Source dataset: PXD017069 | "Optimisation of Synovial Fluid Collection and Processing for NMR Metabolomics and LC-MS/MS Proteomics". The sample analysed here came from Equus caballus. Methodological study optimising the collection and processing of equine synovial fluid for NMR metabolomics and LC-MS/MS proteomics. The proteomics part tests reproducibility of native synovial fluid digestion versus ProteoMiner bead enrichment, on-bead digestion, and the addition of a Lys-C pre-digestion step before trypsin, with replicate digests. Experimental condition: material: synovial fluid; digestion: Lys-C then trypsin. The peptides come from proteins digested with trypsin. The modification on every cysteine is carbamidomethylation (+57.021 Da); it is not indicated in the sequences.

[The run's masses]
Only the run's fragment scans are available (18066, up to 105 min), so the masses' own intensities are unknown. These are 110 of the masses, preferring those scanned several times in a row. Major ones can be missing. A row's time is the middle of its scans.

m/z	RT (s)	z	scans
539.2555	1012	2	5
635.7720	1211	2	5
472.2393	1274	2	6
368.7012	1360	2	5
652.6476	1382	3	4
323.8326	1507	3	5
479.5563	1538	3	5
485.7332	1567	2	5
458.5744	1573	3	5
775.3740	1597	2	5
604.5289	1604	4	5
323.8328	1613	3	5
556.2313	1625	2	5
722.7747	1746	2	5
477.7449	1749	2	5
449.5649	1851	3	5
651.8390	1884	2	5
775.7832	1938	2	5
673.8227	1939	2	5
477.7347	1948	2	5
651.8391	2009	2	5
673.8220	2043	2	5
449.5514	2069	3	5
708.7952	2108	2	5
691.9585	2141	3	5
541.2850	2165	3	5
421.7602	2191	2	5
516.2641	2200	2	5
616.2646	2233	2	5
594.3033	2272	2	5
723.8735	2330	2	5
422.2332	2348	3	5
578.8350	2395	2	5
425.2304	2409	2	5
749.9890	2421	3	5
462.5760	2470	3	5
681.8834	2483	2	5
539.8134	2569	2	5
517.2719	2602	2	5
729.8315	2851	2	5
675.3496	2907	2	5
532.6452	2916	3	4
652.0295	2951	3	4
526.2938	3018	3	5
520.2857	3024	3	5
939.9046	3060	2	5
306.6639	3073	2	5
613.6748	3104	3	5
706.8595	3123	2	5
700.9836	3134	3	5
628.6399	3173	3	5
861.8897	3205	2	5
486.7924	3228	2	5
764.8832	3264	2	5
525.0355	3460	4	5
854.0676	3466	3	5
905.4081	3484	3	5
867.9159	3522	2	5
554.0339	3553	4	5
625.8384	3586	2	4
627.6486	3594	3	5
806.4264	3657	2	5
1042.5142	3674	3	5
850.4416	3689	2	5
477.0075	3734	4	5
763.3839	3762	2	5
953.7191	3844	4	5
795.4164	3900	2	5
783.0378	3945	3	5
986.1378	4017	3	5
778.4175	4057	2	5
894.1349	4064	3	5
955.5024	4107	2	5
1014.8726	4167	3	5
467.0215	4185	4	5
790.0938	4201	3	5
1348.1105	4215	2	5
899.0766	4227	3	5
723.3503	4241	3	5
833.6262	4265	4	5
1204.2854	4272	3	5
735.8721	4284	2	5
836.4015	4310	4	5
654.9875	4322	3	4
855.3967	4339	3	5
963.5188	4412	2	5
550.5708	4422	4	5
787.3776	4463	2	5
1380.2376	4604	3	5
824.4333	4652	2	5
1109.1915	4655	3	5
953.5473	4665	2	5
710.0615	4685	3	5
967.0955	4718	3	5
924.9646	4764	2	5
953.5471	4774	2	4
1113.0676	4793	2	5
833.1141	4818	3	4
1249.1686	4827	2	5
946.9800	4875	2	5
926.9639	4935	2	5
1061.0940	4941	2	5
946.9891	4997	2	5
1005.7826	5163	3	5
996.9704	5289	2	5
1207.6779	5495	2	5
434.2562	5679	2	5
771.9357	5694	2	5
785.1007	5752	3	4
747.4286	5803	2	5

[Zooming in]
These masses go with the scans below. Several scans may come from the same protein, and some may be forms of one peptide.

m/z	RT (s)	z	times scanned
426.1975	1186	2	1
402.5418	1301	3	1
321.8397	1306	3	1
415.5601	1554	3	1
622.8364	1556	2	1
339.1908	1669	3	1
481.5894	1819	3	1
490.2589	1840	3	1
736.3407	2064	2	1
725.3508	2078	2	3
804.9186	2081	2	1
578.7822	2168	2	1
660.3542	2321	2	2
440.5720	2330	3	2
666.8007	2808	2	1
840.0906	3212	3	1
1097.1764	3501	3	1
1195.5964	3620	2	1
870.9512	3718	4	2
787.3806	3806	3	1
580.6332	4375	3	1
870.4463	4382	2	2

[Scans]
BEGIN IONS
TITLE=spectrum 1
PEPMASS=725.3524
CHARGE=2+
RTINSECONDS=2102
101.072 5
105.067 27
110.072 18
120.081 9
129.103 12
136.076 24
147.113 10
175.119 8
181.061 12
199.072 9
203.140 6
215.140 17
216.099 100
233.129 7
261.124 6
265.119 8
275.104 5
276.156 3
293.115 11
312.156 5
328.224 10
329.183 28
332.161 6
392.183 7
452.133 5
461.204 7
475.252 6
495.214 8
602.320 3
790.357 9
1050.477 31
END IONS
What each peak is: 147.113 (y1+), 276.156 (y2+), 475.252 (y4+), 790.357 (y7+), 1050.477 (y9+), 216.099 (b2+), 329.183 (b3+), 129.103 (y1-H2O+), 199.072 (b2-NH3+), 312.156 (b3-NH3+), 233.129 (int PY-CO), 261.124 (int PY), 332.161 (int APY), 461.204 (int PYAE), 101.072 (immonium Q), 136.076 (immonium Y)
Best match: SQLAPYAEDAQEK
Assignment confidence: 99%
From: Apolipoprotein A-IV (APOA4, A0A5F5PEE6)

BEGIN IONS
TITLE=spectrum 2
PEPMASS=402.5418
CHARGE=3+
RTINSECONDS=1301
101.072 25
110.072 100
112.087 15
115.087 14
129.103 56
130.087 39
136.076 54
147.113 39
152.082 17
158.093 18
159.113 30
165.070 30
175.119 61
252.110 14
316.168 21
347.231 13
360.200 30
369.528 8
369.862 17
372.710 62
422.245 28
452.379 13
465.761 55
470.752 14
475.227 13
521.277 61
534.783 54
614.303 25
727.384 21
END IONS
What each peak is: 175.119 (y1+), 360.200 (y3+), 475.227 (y4+), 316.168 (y5++), 372.710 (y6++), 422.245 (y7++), 465.761 (y8++), 158.093 (y1-NH3+), 614.303 (y5-NH3+), 727.384 (y6-NH3+), 521.277 (y9-NH3++), 101.072 (immonium Q), 112.087 (immonium R-NH3)
Best match: M[Oxidation]QSVLRDNAR
Assignment confidence: 99%
From: Apolipoprotein A-IV (APOA4, A0A5F5PEE6)

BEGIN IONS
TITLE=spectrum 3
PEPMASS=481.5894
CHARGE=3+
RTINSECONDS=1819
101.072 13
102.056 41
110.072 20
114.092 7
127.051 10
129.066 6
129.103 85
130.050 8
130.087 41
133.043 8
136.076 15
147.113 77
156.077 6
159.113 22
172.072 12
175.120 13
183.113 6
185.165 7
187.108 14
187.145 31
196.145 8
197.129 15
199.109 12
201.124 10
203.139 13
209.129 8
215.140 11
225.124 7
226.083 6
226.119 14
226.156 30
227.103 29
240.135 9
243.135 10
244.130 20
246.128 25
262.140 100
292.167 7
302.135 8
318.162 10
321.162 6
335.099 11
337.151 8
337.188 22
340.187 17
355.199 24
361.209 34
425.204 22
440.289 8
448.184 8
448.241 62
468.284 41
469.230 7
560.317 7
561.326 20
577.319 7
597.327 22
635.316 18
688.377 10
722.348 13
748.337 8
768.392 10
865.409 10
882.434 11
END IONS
What each peak is: 147.113 (y1+), 262.140 (y2+), 361.209 (y3+), 448.241 (y4+), 561.326 (y5+), 226.156 (b2+), 355.199 (b3+), 468.284 (b4+), 597.327 (b5+), 768.392 (b7+), 882.434 (b8+), 129.103 (y1-H2O+), 130.087 (y1-NH3+), 244.130 (y2-H2O+), 209.129 (b2-NH3+), 337.188 (b3-H2O+), 865.409 (b8-NH3+), 440.289 (a4+), 159.113 (int SV-CO), 172.072 (int NG), 183.113 (int LS-H2O), 187.108 (int SV), 199.109 (int PE-CO), 201.124 (int LS), 215.140 (int EI-CO), 225.124 (int EI-H2O), 227.103 (int PE), 243.135 (int EI), 302.135 (int SVD), 340.187 (int PEI), 469.230 (int PEIE), 102.056 (immonium E)
Best match: KPEIENGNLSVDK
Assignment confidence: 99%
From: Sushi domain-containing protein (LOC106783161, F6YWC0)

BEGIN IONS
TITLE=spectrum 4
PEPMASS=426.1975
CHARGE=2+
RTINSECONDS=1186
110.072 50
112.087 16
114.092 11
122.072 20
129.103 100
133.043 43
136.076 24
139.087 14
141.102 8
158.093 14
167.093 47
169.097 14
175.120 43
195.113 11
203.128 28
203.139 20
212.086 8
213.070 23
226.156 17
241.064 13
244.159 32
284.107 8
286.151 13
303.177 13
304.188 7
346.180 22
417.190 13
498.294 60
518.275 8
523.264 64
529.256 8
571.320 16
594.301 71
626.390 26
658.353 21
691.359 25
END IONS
What each peak is: 175.120 (y1+), 303.177 (y3+), 523.264 (y5+), 594.301 (y6+), 691.359 (y7+), 346.180 (y7++), 158.093 (y1-NH3+), 286.151 (y3-NH3+), 133.043 (a1+), 417.190 (parent-H2O++), 112.087 (immonium R-NH3), 136.076 (immonium Y)
Best match: CPAGYAGR
Assignment confidence: 99%
From: Coagulation factor XII (F12, F7DGR1)

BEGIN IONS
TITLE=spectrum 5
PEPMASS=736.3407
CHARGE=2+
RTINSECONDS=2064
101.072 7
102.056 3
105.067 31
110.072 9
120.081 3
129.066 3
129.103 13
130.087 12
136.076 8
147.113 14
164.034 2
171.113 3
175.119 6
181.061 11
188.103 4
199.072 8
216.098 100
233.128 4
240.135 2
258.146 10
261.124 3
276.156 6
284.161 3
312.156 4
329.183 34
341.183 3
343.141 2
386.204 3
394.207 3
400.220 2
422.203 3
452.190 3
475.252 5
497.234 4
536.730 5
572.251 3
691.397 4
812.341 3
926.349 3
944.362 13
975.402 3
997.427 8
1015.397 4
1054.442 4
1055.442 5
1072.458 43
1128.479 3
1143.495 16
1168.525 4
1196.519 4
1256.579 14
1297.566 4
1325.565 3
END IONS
Compared with scan 1, this peptide measures about 21.98 Da heavier. The peaks in common include scan 1's b2+, b3+, y1+, y2+ and y4+. Shifted by that mass: scan 1's y7+ to 812.341, y9+ to 1072.458.
What each peak is: 147.113 (y1+), 276.156 (y2+), 475.252 (y4+), 812.341 (y7+), 975.402 (y8+), 1072.458 (y9+), 536.730 (y9++), 1143.495 (y10+), 572.251 (y10++), 1256.579 (y11+), 216.098 (b2+), 329.183 (b3+), 400.220 (b4+), 997.427 (b9+), 1196.519 (b11+), 1325.565 (b12+), 129.103 (y1-H2O+), 130.087 (y1-NH3+), 258.146 (y2-H2O+), 386.204 (y3-H2O+), 1054.442 (y9-H2O+), 199.072 (b2-NH3+), 312.156 (b3-NH3+), 188.103 (a2+), 1168.525 (a11+), 1297.566 (a12+), 233.128 (int PY-CO), 261.124 (int PY), 101.072 (immonium Q), 102.056 (immonium E), 136.076 (immonium Y)
Best match: SQLAPYAEDAQEK with a sodium ion in place of a proton (+21.982 Da) (unlocalised)
Assignment confidence: 90%
From: Apolipoprotein A-IV (APOA4, A0A5F5PEE6)

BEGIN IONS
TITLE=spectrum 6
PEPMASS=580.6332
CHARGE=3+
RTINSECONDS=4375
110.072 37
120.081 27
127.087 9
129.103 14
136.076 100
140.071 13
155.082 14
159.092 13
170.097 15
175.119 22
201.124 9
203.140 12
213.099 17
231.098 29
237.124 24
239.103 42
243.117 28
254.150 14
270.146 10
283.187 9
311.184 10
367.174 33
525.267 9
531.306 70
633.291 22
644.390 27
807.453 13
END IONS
What each peak is: 175.119 (y1+), 531.306 (y4+), 644.390 (y5+), 807.453 (y6+), 155.082 (b2+), 254.150 (b3+), 633.291 (b6+), 127.087 (a2+), 136.076 (immonium Y), 159.092 (immonium W)
Best match: PGVYTDVSNYLGWIR
Assignment confidence: 99%
From: Coagulation factor XII (F12, F7DGR1)

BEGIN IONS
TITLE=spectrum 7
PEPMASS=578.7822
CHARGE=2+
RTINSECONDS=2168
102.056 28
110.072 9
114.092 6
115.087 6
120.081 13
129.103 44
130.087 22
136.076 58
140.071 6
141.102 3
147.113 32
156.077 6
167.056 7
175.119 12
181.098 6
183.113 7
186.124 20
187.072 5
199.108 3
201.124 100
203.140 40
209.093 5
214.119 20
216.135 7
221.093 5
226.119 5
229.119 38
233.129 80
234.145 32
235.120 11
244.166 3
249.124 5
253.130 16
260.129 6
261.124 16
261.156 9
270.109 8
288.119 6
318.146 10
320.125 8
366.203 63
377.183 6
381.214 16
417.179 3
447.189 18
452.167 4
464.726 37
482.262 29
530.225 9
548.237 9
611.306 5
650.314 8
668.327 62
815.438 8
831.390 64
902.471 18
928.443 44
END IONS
What each peak is: 147.113 (y1+), 234.145 (y2+), 381.214 (y3+), 482.262 (y4+), 611.306 (y5+), 668.327 (y6+), 831.390 (y7+), 928.443 (y8+), 464.726 (y8++), 229.119 (b2+), 129.103 (y1-H2O+), 130.087 (y1-NH3+), 216.135 (y2-H2O+), 650.314 (y6-H2O+), 201.124 (a2+), 187.072 (int GE), 221.093 (int YG), 233.129 (int PY-CO), 249.124 (int TF), 261.124 (int PY), 270.109 (int GET-H2O), 288.119 (int GET), 318.146 (int PYG), 447.189 (int EPYG), 548.237 (int PYGET), 102.056 (immonium E), 120.081 (immonium F), 136.076 (immonium Y)
Best match: VEPYGETFSK
Assignment confidence: 99%
From: Apolipoprotein A-IV (APOA4, A0A5F5PEE6)

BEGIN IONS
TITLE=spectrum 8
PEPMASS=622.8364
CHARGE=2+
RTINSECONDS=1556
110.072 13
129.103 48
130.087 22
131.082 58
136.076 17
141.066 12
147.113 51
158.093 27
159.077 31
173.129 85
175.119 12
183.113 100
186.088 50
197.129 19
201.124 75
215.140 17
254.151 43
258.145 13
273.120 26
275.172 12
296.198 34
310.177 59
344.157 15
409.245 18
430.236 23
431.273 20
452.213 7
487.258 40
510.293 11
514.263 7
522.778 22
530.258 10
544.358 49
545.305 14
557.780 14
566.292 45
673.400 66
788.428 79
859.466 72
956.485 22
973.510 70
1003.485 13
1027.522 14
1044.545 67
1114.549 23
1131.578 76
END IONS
What each peak is: 147.113 (y1+), 275.172 (y2+), 431.273 (y3+), 544.358 (y4+), 673.400 (y5+), 788.428 (y6+), 859.466 (y7+), 430.236 (y7++), 973.510 (y8+), 487.258 (y8++), 1044.545 (y9+), 522.778 (y9++), 1131.578 (y10+), 566.292 (y10++), 201.124 (b2+), 129.103 (y1-H2O+), 130.087 (y1-NH3+), 258.145 (y2-NH3+), 956.485 (y8-NH3+), 1027.522 (y9-NH3+), 514.263 (y9-NH3++), 1114.549 (y10-NH3+), 557.780 (y10-NH3++), 183.113 (b2-H2O+), 254.151 (b3-H2O+), 173.129 (a2+), 131.082 (int SA-CO), 141.066 (int SA-H2O), 158.093 (int AN-CO), 159.077 (int SA), 186.088 (int AN), 273.120 (int SAN), 344.157 (int SANA)
Best match: ISANADELRQK
Assignment confidence: 99%
From: Apolipoprotein A-IV (APOA4, A0A5F5PEE6)

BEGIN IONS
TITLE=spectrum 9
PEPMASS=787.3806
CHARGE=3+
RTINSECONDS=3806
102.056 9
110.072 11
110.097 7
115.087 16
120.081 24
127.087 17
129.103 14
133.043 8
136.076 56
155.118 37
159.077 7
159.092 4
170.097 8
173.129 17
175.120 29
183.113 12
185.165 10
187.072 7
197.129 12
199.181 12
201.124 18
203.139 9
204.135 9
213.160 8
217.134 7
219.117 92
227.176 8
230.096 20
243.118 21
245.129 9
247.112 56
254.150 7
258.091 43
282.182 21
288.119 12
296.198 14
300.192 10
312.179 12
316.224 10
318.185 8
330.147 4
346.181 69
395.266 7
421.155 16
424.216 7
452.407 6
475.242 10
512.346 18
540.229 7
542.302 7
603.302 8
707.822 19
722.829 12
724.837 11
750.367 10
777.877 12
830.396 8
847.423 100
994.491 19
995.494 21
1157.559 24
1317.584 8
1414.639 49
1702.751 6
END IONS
What each peak is: 175.120 (y1+), 312.179 (y2+), 475.242 (y3+), 603.302 (y4+), 750.367 (y5+), 847.423 (y6+), 424.216 (y6++), 994.491 (y7+), 1157.559 (y8+), 1317.584 (y9+), 1414.639 (y10+), 707.822 (y10++), 247.112 (b2+), 346.181 (b3+), 830.396 (y6-NH3+), 183.113 (b2-CH4SO+), 282.182 (b3-CH4SO+), 395.266 (b4-CH4SO+), 542.302 (b5-H2O+), 219.117 (a2+), 318.185 (a3+), 159.077 (int TG), 173.129 (int TV-CO), 185.165 (int VL-CO), 187.072 (int GE), 201.124 (int TV), 213.160 (int VL), 217.134 (int FP-CO), 230.096 (int PC-CO), 245.129 (int FP), 258.091 (int PC), 288.119 (int TGE), 421.155 (int PCY), 102.056 (immonium E), 110.072 (immonium H), 120.081 (immonium F), 133.043 (immonium C(cam)), 136.076 (immonium Y), 995.494 (y7+ M+1)
Best match: M[Oxidation]VVLTVTGEPCYFPFQYHR
Assignment confidence: 99%
From: Coagulation factor XII (F12, F7DGR1)

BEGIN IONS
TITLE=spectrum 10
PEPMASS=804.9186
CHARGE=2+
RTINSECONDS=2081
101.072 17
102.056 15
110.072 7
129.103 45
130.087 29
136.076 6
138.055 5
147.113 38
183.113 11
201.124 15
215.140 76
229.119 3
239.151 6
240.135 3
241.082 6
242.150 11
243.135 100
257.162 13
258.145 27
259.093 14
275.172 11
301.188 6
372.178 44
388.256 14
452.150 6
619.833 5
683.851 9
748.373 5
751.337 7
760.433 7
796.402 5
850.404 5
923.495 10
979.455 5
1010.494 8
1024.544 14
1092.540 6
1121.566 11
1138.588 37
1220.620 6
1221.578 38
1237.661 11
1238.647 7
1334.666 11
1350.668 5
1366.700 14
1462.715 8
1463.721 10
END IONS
What each peak is: 147.113 (y1+), 275.172 (y2+), 388.256 (y3+), 760.433 (y6+), 923.495 (y7+), 1024.544 (y8+), 1138.588 (y9+), 1237.661 (y10+), 1366.700 (y11+), 683.851 (y11++), 748.373 (y12++), 243.135 (b2+), 372.178 (b3+), 1221.578 (b10+), 1334.666 (b11+), 1462.715 (b12+), 129.103 (y1-H2O+), 130.087 (y1-NH3+), 257.162 (y2-H2O+), 258.145 (y2-NH3+), 1121.566 (y9-NH3+), 1220.620 (y10-NH3+), 215.140 (a2+), 796.402 (parent-NH3++), 201.124 (int EV-CO), 229.119 (int EV), 241.082 (int EE-H2O), 242.150 (int LQ), 259.093 (int EE), 101.072 (immonium Q), 102.056 (immonium E), 136.076 (immonium Y), 1463.721 (b12+ M+1)
Best match: LEEVNTYRTDLQK
Assignment confidence: 99%
From: Apolipoprotein A-IV (APOA4, A0A5F5PEE6)

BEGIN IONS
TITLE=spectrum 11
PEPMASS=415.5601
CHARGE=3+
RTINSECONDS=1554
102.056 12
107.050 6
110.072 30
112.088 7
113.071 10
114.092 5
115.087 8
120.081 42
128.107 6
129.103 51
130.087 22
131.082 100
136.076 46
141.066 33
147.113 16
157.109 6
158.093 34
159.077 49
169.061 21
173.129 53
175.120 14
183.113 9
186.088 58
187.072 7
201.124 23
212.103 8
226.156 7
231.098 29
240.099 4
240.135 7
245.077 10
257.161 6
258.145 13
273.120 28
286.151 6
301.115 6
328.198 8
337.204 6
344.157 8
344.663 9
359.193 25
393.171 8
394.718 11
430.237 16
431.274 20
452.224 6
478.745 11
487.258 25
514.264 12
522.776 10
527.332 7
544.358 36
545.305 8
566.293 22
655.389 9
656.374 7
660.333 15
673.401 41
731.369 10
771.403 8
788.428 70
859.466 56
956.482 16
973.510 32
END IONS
Same neutral mass as scan 8, in a different charge state and at about the same time. Shared peaks include scan 8's y5+, y6+, y7+, y7++, y8+, y8++, y9++ and y10++.
What each peak is: 147.113 (y1+), 431.274 (y3+), 544.358 (y4+), 673.401 (y5+), 337.204 (y5++), 788.428 (y6+), 394.718 (y6++), 859.466 (y7+), 430.237 (y7++), 973.510 (y8+), 487.258 (y8++), 522.776 (y9++), 566.293 (y10++), 201.124 (b2+), 129.103 (y1-H2O+), 130.087 (y1-NH3+), 257.161 (y2-H2O+), 258.145 (y2-NH3+), 527.332 (y4-NH3+), 655.389 (y5-H2O+), 656.374 (y5-NH3+), 328.198 (y5-H2O++), 771.403 (y6-NH3+), 956.482 (y8-NH3+), 478.745 (y8-NH3++), 514.264 (y9-NH3++), 183.113 (b2-H2O+), 173.129 (a2+), 131.082 (int SA-CO), 141.066 (int SA-H2O), 158.093 (int AN-CO), 159.077 (int SA), 186.088 (int AN), 187.072 (int AD), 245.077 (int DE), 273.120 (int SAN), 301.115 (int NAD), 344.157 (int SANA), 102.056 (immonium E), 112.088 (immonium R-NH3)
Best match: ISANADELRQK
Assignment confidence: 99%
From: Apolipoprotein A-IV (APOA4, A0A5F5PEE6)

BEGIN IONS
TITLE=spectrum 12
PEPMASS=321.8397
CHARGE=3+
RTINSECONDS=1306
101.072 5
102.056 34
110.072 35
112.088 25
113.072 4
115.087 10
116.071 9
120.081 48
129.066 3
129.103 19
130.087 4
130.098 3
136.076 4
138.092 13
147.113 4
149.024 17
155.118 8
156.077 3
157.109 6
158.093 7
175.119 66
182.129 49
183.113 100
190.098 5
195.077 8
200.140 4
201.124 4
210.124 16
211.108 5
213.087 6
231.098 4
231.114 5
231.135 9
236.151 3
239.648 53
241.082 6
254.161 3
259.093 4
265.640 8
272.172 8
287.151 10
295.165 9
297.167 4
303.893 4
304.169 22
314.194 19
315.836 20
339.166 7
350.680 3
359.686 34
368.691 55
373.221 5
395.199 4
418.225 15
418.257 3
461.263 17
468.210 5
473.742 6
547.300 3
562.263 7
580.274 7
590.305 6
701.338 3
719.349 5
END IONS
What each peak is: 175.119 (y1+), 239.648 (y3++), 304.169 (y4++), 368.691 (y5++), 418.225 (y6++), 395.199 (b6++), 157.109 (y1-H2O+), 158.093 (y1-NH3+), 314.194 (y2-NH3+), 461.263 (y3-NH3+), 231.135 (y3-NH3++), 590.305 (y4-NH3+), 295.165 (y4-H2O++), 719.349 (y5-NH3+), 359.686 (y5-H2O++), 210.124 (b2-H2O+), 211.108 (b2-NH3+), 339.166 (b3-H2O+), 468.210 (b4-H2O+), 101.072 (a1+), 200.140 (a2+), 315.836 (parent-H2O+++), 231.098 (int EE-CO), 241.082 (int EE-H2O), 259.093 (int EE), 562.263 (int EEFR), 102.056 (immonium E), 112.088 (immonium R-NH3), 120.081 (immonium F)
Best match: QVEEFRR
Assignment confidence: 99%
From: Apolipoprotein A-IV (APOA4, A0A5F5PEE6)

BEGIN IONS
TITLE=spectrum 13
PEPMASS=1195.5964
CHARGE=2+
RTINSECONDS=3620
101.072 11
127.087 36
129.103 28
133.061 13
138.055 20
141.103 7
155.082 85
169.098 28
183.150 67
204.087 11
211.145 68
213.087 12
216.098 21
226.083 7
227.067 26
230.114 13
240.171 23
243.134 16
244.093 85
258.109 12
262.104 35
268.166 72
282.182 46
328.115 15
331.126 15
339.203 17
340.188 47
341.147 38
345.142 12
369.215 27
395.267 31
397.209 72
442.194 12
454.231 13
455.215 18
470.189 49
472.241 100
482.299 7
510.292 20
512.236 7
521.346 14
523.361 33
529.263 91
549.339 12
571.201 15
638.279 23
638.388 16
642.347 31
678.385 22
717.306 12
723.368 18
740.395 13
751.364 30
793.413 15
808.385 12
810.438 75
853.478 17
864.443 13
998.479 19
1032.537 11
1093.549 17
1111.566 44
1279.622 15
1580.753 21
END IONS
What each peak is: 133.061 (y1+), 262.104 (y2+), 472.241 (y4+), 529.263 (y5+), 642.347 (y6+), 810.438 (y8+), 1279.622 (y12+), 717.306 (b6+), 998.479 (b9+), 1111.566 (b10+), 1580.753 (b14+), 244.093 (y2-H2O+), 454.231 (y4-H2O+), 455.215 (y4-NH3+), 512.236 (y5-NH3+), 793.413 (y8-NH3+), 328.115 (b3-H2O+), 571.201 (b5-H2O+), 1093.549 (b10-H2O+), 268.166 (int LGP), 282.182 (int PLA), 331.126 (int SQD), 339.203 (int PALG), 340.188 (int PLE), 341.147 (int PDQ), 345.142 (int ESQ), 395.267 (int PLAL), 397.209 (int ALPD), 470.189 (int PDQE), 549.339 (int PALGPL), 638.279 (int PDQEPA), 101.072 (immonium Q)
Best match: EESQDKPLALPDQEPALGPLEN
Assignment confidence: 90%
From: Apolipoprotein A-IV (APOA4, A0A5F5PEE6)

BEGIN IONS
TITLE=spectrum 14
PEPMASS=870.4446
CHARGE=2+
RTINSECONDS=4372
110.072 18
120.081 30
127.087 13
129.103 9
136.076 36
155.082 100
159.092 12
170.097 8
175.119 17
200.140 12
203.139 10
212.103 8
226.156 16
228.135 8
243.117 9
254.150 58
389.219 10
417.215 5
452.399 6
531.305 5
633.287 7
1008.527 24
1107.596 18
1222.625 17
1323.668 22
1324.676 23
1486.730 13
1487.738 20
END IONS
Same neutral mass as scan 6, at another charge and at about the same time. The peaks in common include scan 6's b2+, b3+, b6+, y1+ and y4+.
What each peak is: 175.119 (y1+), 531.305 (y4+), 1008.527 (y8+), 1107.596 (y9+), 1222.625 (y10+), 1323.668 (y11+), 1486.730 (y12+), 155.082 (b2+), 254.150 (b3+), 417.215 (b4+), 633.287 (b6+), 127.087 (a2+), 226.156 (a3+), 389.219 (a4+), 136.076 (immonium Y), 159.092 (immonium W), 1324.676 (y11+ M+1), 1487.738 (y12+ M+1)
Best match: PGVYTDVSNYLGWIR
Assignment confidence: 99%
From: Coagulation factor XII (F12, F7DGR1)

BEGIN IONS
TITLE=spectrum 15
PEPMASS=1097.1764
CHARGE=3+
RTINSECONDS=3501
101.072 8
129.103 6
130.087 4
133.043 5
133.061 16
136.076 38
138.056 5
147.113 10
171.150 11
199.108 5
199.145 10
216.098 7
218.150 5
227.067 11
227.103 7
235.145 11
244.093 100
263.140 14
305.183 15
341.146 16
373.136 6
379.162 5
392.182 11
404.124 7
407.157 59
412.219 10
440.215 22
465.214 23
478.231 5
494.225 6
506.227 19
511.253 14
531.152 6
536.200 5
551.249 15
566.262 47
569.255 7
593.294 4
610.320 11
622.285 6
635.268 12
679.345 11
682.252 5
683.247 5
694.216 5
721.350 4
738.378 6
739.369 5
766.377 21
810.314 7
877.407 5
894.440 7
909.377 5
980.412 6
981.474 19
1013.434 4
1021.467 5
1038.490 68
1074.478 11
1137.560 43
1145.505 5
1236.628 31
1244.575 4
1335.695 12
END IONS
What each peak is: 147.113 (y1+), 218.150 (y2+), 305.183 (y3+), 465.214 (y4+), 566.262 (y5+), 679.345 (y6+), 766.377 (y7+), 894.440 (y8+), 981.474 (y9+), 1038.490 (y10+), 1137.560 (y11+), 1236.628 (y12+), 1335.695 (y13+), 244.093 (b2+), 407.157 (b3+), 506.227 (b4+), 635.268 (b5+), 1074.478 (b9+), 1145.505 (b10+), 1244.575 (b11+), 129.103 (y1-H2O+), 130.087 (y1-NH3+), 877.407 (y8-NH3+), 1021.467 (y10-NH3+), 227.067 (b2-NH3+), 216.098 (a2+), 379.162 (a3+), 478.231 (a4+), 171.150 (int VV-CO), 199.108 (int EP-CO), 199.145 (int VV), 227.103 (int EP), 235.145 (int YV-CO), 263.140 (int YV), 341.146 (int PEN), 392.182 (int YVE), 404.124 (int QCD), 440.215 (int PENV), 511.253 (int PENVA), 610.320 (int PENVAV), 101.072 (immonium Q), 133.043 (immonium C(cam)), 136.076 (immonium Y)
Best match: DQYVEPENVAVQCDSGYVVVGSQSITCSAK
Assignment confidence: 99%
From: Sushi domain-containing protein (LOC106783161, F6YWC0)

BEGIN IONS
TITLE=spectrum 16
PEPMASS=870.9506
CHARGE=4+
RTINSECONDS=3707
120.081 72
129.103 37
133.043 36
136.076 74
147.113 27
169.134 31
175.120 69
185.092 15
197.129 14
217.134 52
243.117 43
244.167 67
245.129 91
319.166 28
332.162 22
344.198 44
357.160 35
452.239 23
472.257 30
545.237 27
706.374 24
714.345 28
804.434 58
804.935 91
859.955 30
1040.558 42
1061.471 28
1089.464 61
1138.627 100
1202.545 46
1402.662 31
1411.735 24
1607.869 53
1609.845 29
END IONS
What each peak is: 147.113 (y1+), 244.167 (y2+), 1138.627 (y11+), 1411.735 (y13+), 706.374 (y13++), 1607.869 (y15+), 804.434 (y15++), 714.345 (b6+), 1089.464 (b10+), 545.237 (b10++), 1202.545 (b11+), 1402.662 (b13+), 129.103 (y1-H2O+), 859.955 (y16-NH3++), 1061.471 (a10+), 169.134 (int PV-CO), 185.092 (int SP), 197.129 (int PV), 217.134 (int PF-CO), 245.129 (int PF), 332.162 (int SPF), 344.198 (int PFV), 357.160 (int PVC), 472.257 (int PFVQ), 120.081 (immonium F), 133.043 (immonium C(cam)), 804.935 (y15++ M+1)
Best match: LEERADGSCALLSPFVQPVCLPSSAVRPAEPK
Assignment confidence: 90%
From: Coagulation factor XII (F12, F7DGR1)

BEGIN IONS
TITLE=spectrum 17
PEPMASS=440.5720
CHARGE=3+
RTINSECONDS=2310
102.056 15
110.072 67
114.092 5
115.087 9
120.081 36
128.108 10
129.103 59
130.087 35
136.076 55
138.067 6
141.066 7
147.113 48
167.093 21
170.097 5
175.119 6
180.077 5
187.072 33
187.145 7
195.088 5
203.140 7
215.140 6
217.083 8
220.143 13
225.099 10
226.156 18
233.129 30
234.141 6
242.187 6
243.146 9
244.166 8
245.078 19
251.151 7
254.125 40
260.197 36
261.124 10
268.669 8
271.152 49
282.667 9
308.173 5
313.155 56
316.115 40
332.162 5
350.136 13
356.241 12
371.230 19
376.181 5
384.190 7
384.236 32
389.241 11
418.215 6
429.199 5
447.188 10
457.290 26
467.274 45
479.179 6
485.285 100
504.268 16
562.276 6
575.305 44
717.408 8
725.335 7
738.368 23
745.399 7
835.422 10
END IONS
What each peak is: 147.113 (y1+), 260.197 (y2+), 389.241 (y3+), 504.268 (y4+), 575.305 (y5+), 738.368 (y6+), 835.422 (y7+), 418.215 (y7++), 271.152 (b2+), 384.236 (b3+), 485.285 (b4+), 243.146 (b4++), 745.399 (b6+), 129.103 (y1-H2O+), 130.087 (y1-NH3+), 242.187 (y2-H2O+), 371.230 (y3-H2O+), 254.125 (b2-NH3+), 467.274 (b4-H2O+), 234.141 (b4-H2O++), 282.667 (b5-H2O++), 356.241 (a3+), 457.290 (a4+), 717.408 (a6+), 187.072 (int AD), 187.145 (int LT-CO), 215.140 (int LT), 217.083 (int DE-CO), 233.129 (int PY-CO), 245.078 (int DE), 261.124 (int PY), 316.115 (int ADE), 332.162 (int PYA), 350.136 (int YAD), 429.199 (int ADEL), 447.188 (int PYAD), 479.179 (int YADE), 102.056 (immonium E), 136.076 (immonium Y)
Best match: NRLTPYADELK
Assignment confidence: 99%
From: Apolipoprotein A-IV (APOA4, A0A5F5PEE6)

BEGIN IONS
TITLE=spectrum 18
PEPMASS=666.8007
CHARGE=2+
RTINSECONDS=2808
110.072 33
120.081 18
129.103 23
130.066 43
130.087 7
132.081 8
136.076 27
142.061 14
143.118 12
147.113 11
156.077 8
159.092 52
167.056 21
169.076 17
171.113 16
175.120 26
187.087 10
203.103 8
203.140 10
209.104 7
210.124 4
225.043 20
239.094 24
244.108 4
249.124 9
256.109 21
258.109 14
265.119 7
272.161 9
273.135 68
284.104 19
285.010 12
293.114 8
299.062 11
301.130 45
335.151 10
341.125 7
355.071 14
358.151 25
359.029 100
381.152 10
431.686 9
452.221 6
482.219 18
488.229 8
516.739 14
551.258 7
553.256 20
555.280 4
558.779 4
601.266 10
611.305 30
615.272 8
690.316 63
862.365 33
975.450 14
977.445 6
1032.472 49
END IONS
What each peak is: 175.120 (y1+), 335.151 (y2+), 482.219 (y3+), 553.256 (y4+), 690.316 (y5+), 862.365 (y7+), 431.686 (y7++), 975.450 (y8+), 488.229 (y8++), 1032.472 (y9+), 516.739 (y9++), 301.130 (b2+), 358.151 (b3+), 601.266 (y10-NH3++), 284.104 (b2-NH3+), 341.125 (b3-NH3+), 273.135 (a2+), 143.118 (int GL-CO), 171.113 (int GL), 209.104 (int HA), 244.108 (int WG), 381.152 (int GDHA), 110.072 (immonium H), 120.081 (immonium F), 159.092 (immonium W)
Best match: NWGLGDHAFCR
Assignment confidence: 99%
From: Coagulation factor XII (F12, F7DGR1)

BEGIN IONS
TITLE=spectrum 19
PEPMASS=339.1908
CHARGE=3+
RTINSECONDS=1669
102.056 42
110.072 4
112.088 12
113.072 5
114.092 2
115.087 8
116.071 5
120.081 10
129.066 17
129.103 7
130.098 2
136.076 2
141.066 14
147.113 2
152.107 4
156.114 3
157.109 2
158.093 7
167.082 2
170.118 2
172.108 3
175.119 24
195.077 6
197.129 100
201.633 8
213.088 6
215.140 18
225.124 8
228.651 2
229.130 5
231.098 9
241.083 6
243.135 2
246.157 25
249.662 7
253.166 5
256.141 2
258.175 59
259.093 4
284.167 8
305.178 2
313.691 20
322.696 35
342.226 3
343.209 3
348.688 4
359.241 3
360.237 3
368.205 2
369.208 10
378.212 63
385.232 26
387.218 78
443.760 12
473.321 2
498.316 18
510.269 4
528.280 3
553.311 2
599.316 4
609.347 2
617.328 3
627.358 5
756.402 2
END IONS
What each peak is: 175.119 (y1+), 246.157 (y2+), 201.633 (y3++), 258.175 (y4++), 322.696 (y5++), 387.218 (y6++), 443.760 (y7++), 243.135 (b2+), 157.109 (y1-H2O+), 158.093 (y1-NH3+), 229.130 (y2-NH3+), 385.232 (y3-NH3+), 498.316 (y4-NH3+), 249.662 (y4-NH3++), 627.358 (y5-NH3+), 313.691 (y5-H2O++), 756.402 (y6-NH3+), 378.212 (y6-H2O++), 225.124 (b2-H2O+), 102.056 (a1+), 215.140 (a2+), 231.098 (int EE-CO), 241.083 (int EE-H2O), 259.093 (int EE), 528.280 (int EELR), 112.088 (immonium R-NH3)
Best match: ELEELRAR
Assignment confidence: 99%
From: Apolipoprotein A-IV (APOA4, A0A5F5PEE6)

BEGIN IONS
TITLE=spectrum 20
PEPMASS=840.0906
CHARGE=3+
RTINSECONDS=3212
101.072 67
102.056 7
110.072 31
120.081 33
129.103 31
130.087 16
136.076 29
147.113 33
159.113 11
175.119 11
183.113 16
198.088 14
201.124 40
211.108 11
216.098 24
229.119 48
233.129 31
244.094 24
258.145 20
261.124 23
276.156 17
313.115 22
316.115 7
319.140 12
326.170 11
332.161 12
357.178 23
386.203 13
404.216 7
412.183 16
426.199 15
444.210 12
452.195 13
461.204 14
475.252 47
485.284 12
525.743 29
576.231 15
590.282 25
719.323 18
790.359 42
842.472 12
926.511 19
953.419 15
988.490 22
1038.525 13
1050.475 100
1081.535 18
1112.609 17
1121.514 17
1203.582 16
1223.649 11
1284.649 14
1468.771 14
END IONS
Relative to scan 1, this peptide measures about 1068.56 Da heavier. The peaks in common include scan 1's y1+, y2+, y4+, y7+ and y9+. Shifted by that mass: scan 1's b2+ to 1284.649 (b11+ here).
What each peak is: 147.113 (y1+), 276.156 (y2+), 404.216 (y3+), 475.252 (y4+), 590.282 (y5+), 719.323 (y6+), 790.359 (y7+), 953.419 (y8+), 1050.475 (y9+), 525.743 (y9++), 1121.514 (y10+), 988.490 (y17++), 1081.535 (y19++), 229.119 (b2+), 357.178 (b3+), 444.210 (b4+), 1284.649 (b11+), 1468.771 (b13+), 129.103 (y1-H2O+), 130.087 (y1-NH3+), 258.145 (y2-H2O+), 386.203 (y3-H2O+), 211.108 (b2-H2O+), 426.199 (b4-H2O+), 201.124 (a2+), 198.088 (int QS-H2O), 216.098 (int QS), 233.129 (int PY-CO), 244.094 (int DQ), 261.124 (int PY), 316.115 (int AED), 332.161 (int APY), 461.204 (int PYAE), 485.284 (int QLRS), 576.231 (int PYAED), 101.072 (immonium Q), 102.056 (immonium E), 136.076 (immonium Y)
Best match: IDQSVEQLRSQLAPYAEDAQEK
Assignment confidence: 99%
From: Apolipoprotein A-IV (APOA4, A0A5F5PEE6)

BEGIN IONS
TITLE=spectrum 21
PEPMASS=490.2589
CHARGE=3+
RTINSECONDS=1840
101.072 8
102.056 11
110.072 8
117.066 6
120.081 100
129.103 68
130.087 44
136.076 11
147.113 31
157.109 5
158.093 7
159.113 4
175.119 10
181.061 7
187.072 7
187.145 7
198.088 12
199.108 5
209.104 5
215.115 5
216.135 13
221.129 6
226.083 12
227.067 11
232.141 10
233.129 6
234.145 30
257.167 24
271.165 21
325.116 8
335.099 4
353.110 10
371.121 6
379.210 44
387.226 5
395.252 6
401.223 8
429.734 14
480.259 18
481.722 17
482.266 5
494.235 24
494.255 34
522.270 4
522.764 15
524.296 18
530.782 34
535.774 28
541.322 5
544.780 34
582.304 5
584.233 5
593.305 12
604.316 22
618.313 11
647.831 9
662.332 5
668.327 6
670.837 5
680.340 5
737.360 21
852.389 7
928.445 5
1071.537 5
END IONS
Relative to scan 7, the neutral mass is about 312.21 Da heavier. The peaks in common include that scan's y1+, y2+, y4+, y6+ and y8+. Moved by the same mass: that scan's b2+ to 541.322 (b4+ here).
What each peak is: 147.113 (y1+), 234.145 (y2+), 482.266 (y4+), 668.327 (y6+), 928.445 (y8+), 157.109 (b2++), 541.322 (b4+), 271.165 (b4++), 401.223 (b6++), 429.734 (b7++), 494.255 (b8++), 544.780 (b9++), 618.313 (b10++), 129.103 (y1-H2O+), 130.087 (y1-NH3+), 216.135 (y2-H2O+), 647.831 (y11-H2O++), 395.252 (b3-NH3+), 524.296 (b4-NH3+), 535.774 (b9-H2O++), 187.072 (int GE), 102.056 (immonium E), 120.081 (immonium F), 136.076 (immonium Y)
Best match: RRVEPYGETFSK
Assignment confidence: 99%
From: Apolipoprotein A-IV (APOA4, A0A5F5PEE6)

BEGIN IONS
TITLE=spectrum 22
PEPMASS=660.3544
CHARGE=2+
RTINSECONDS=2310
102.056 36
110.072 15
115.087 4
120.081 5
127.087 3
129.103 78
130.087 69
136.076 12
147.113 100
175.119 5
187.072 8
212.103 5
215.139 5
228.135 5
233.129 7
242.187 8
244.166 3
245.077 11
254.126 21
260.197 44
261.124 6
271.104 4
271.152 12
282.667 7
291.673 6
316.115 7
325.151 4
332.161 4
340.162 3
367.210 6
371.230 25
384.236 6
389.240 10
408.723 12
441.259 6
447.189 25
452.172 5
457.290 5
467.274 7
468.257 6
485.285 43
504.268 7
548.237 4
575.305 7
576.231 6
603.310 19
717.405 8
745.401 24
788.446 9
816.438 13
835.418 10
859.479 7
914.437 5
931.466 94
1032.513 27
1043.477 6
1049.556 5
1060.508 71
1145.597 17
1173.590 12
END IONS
The same neutral mass as scan 17, in a different charge state and at about the same time. Recurring here: that scan's b4+, b6+, y1+, y2+, y3+, y4+, y5+ and y7+.
What each peak is: 147.113 (y1+), 260.197 (y2+), 389.240 (y3+), 504.268 (y4+), 575.305 (y5+), 835.418 (y7+), 1049.556 (y9+), 271.152 (b2+), 384.236 (b3+), 485.285 (b4+), 291.673 (b5++), 745.401 (b6+), 816.438 (b7+), 408.723 (b7++), 931.466 (b8+), 1060.508 (b9+), 1173.590 (b10+), 129.103 (y1-H2O+), 130.087 (y1-NH3+), 242.187 (y2-H2O+), 371.230 (y3-H2O+), 254.126 (b2-NH3+), 367.210 (b3-NH3+), 467.274 (b4-H2O+), 468.257 (b4-NH3+), 282.667 (b5-H2O++), 914.437 (b8-NH3+), 1043.477 (b9-NH3+), 457.290 (a4+), 717.405 (a6+), 788.446 (a7+), 1032.513 (a9+), 1145.597 (a10+), 187.072 (int AD), 215.139 (int LT), 233.129 (int PY-CO), 245.077 (int DE), 261.124 (int PY), 316.115 (int ADE), 332.161 (int PYA), 447.189 (int PYAD), 576.231 (int PYADE), 102.056 (immonium E), 136.076 (immonium Y)
Best match: NRLTPYADELK
Assignment confidence: 99%
From: Apolipoprotein A-IV (APOA4, A0A5F5PEE6)

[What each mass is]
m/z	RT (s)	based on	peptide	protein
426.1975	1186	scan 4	CPAGYAGR	F12
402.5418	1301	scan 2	M[Oxidation]QSVLRDNAR	APOA4
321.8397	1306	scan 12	QVEEFRR	APOA4
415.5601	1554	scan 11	ISANADELRQK	APOA4
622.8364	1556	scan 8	ISANADELRQK	APOA4
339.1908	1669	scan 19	ELEELRAR	APOA4
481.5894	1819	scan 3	KPEIENGNLSVDK	Sushi domain-containing protein (F6YWC0)
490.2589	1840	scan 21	RRVEPYGETFSK	APOA4
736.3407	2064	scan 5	SQLAPYAEDAQEK + a sodium ion in place of a proton (+21.982 Da) (site open)	APOA4
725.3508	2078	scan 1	SQLAPYAEDAQEK	APOA4
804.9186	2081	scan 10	LEEVNTYRTDLQK	APOA4
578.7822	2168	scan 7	VEPYGETFSK	APOA4
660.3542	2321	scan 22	NRLTPYADELK	APOA4
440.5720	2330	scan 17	NRLTPYADELK	APOA4
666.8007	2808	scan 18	NWGLGDHAFCR	F12
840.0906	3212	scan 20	IDQSVEQLRSQLAPYAEDAQEK	APOA4
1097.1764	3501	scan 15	DQYVEPENVAVQCDSGYVVVGSQSITCSAK	Sushi domain-containing protein (F6YWC0)
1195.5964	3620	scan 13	EESQDKPLALPDQEPALGPLEN	APOA4
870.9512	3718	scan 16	LEERADGSCALLSPFVQPVCLPSSAVRPAEPK	F12
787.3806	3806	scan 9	M[Oxidation]VVLTVTGEPCYFPFQYHR	F12
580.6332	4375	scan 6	PGVYTDVSNYLGWIR	F12
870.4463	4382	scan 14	PGVYTDVSNYLGWIR	F12

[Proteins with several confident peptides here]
- Scans 1, 2, 5, 7, 8, 10, 11, 12, 13, 17, 19, 20, 21 and 22: 11 peptides of Apolipoprotein A-IV (APOA4, A0A5F5PEE6). These scans cover residues 66-78, 105-112, 164-173, 199-209, 212-233, 256-266, 299-316 and 360-381 of its 381 residues.
- Scans 3 and 15: 2 peptides of Sushi domain-containing protein (LOC106783161, F6YWC0). These scans cover residues 94-136 of its 193 residues.
- Scans 4, 6, 9, 14, 16 and 18: 5 peptides of Coagulation factor XII (F12, F7DGR1). These scans cover residues 37-55, 200-207, 257-267, 465-496 and 596-610 of its 615 residues.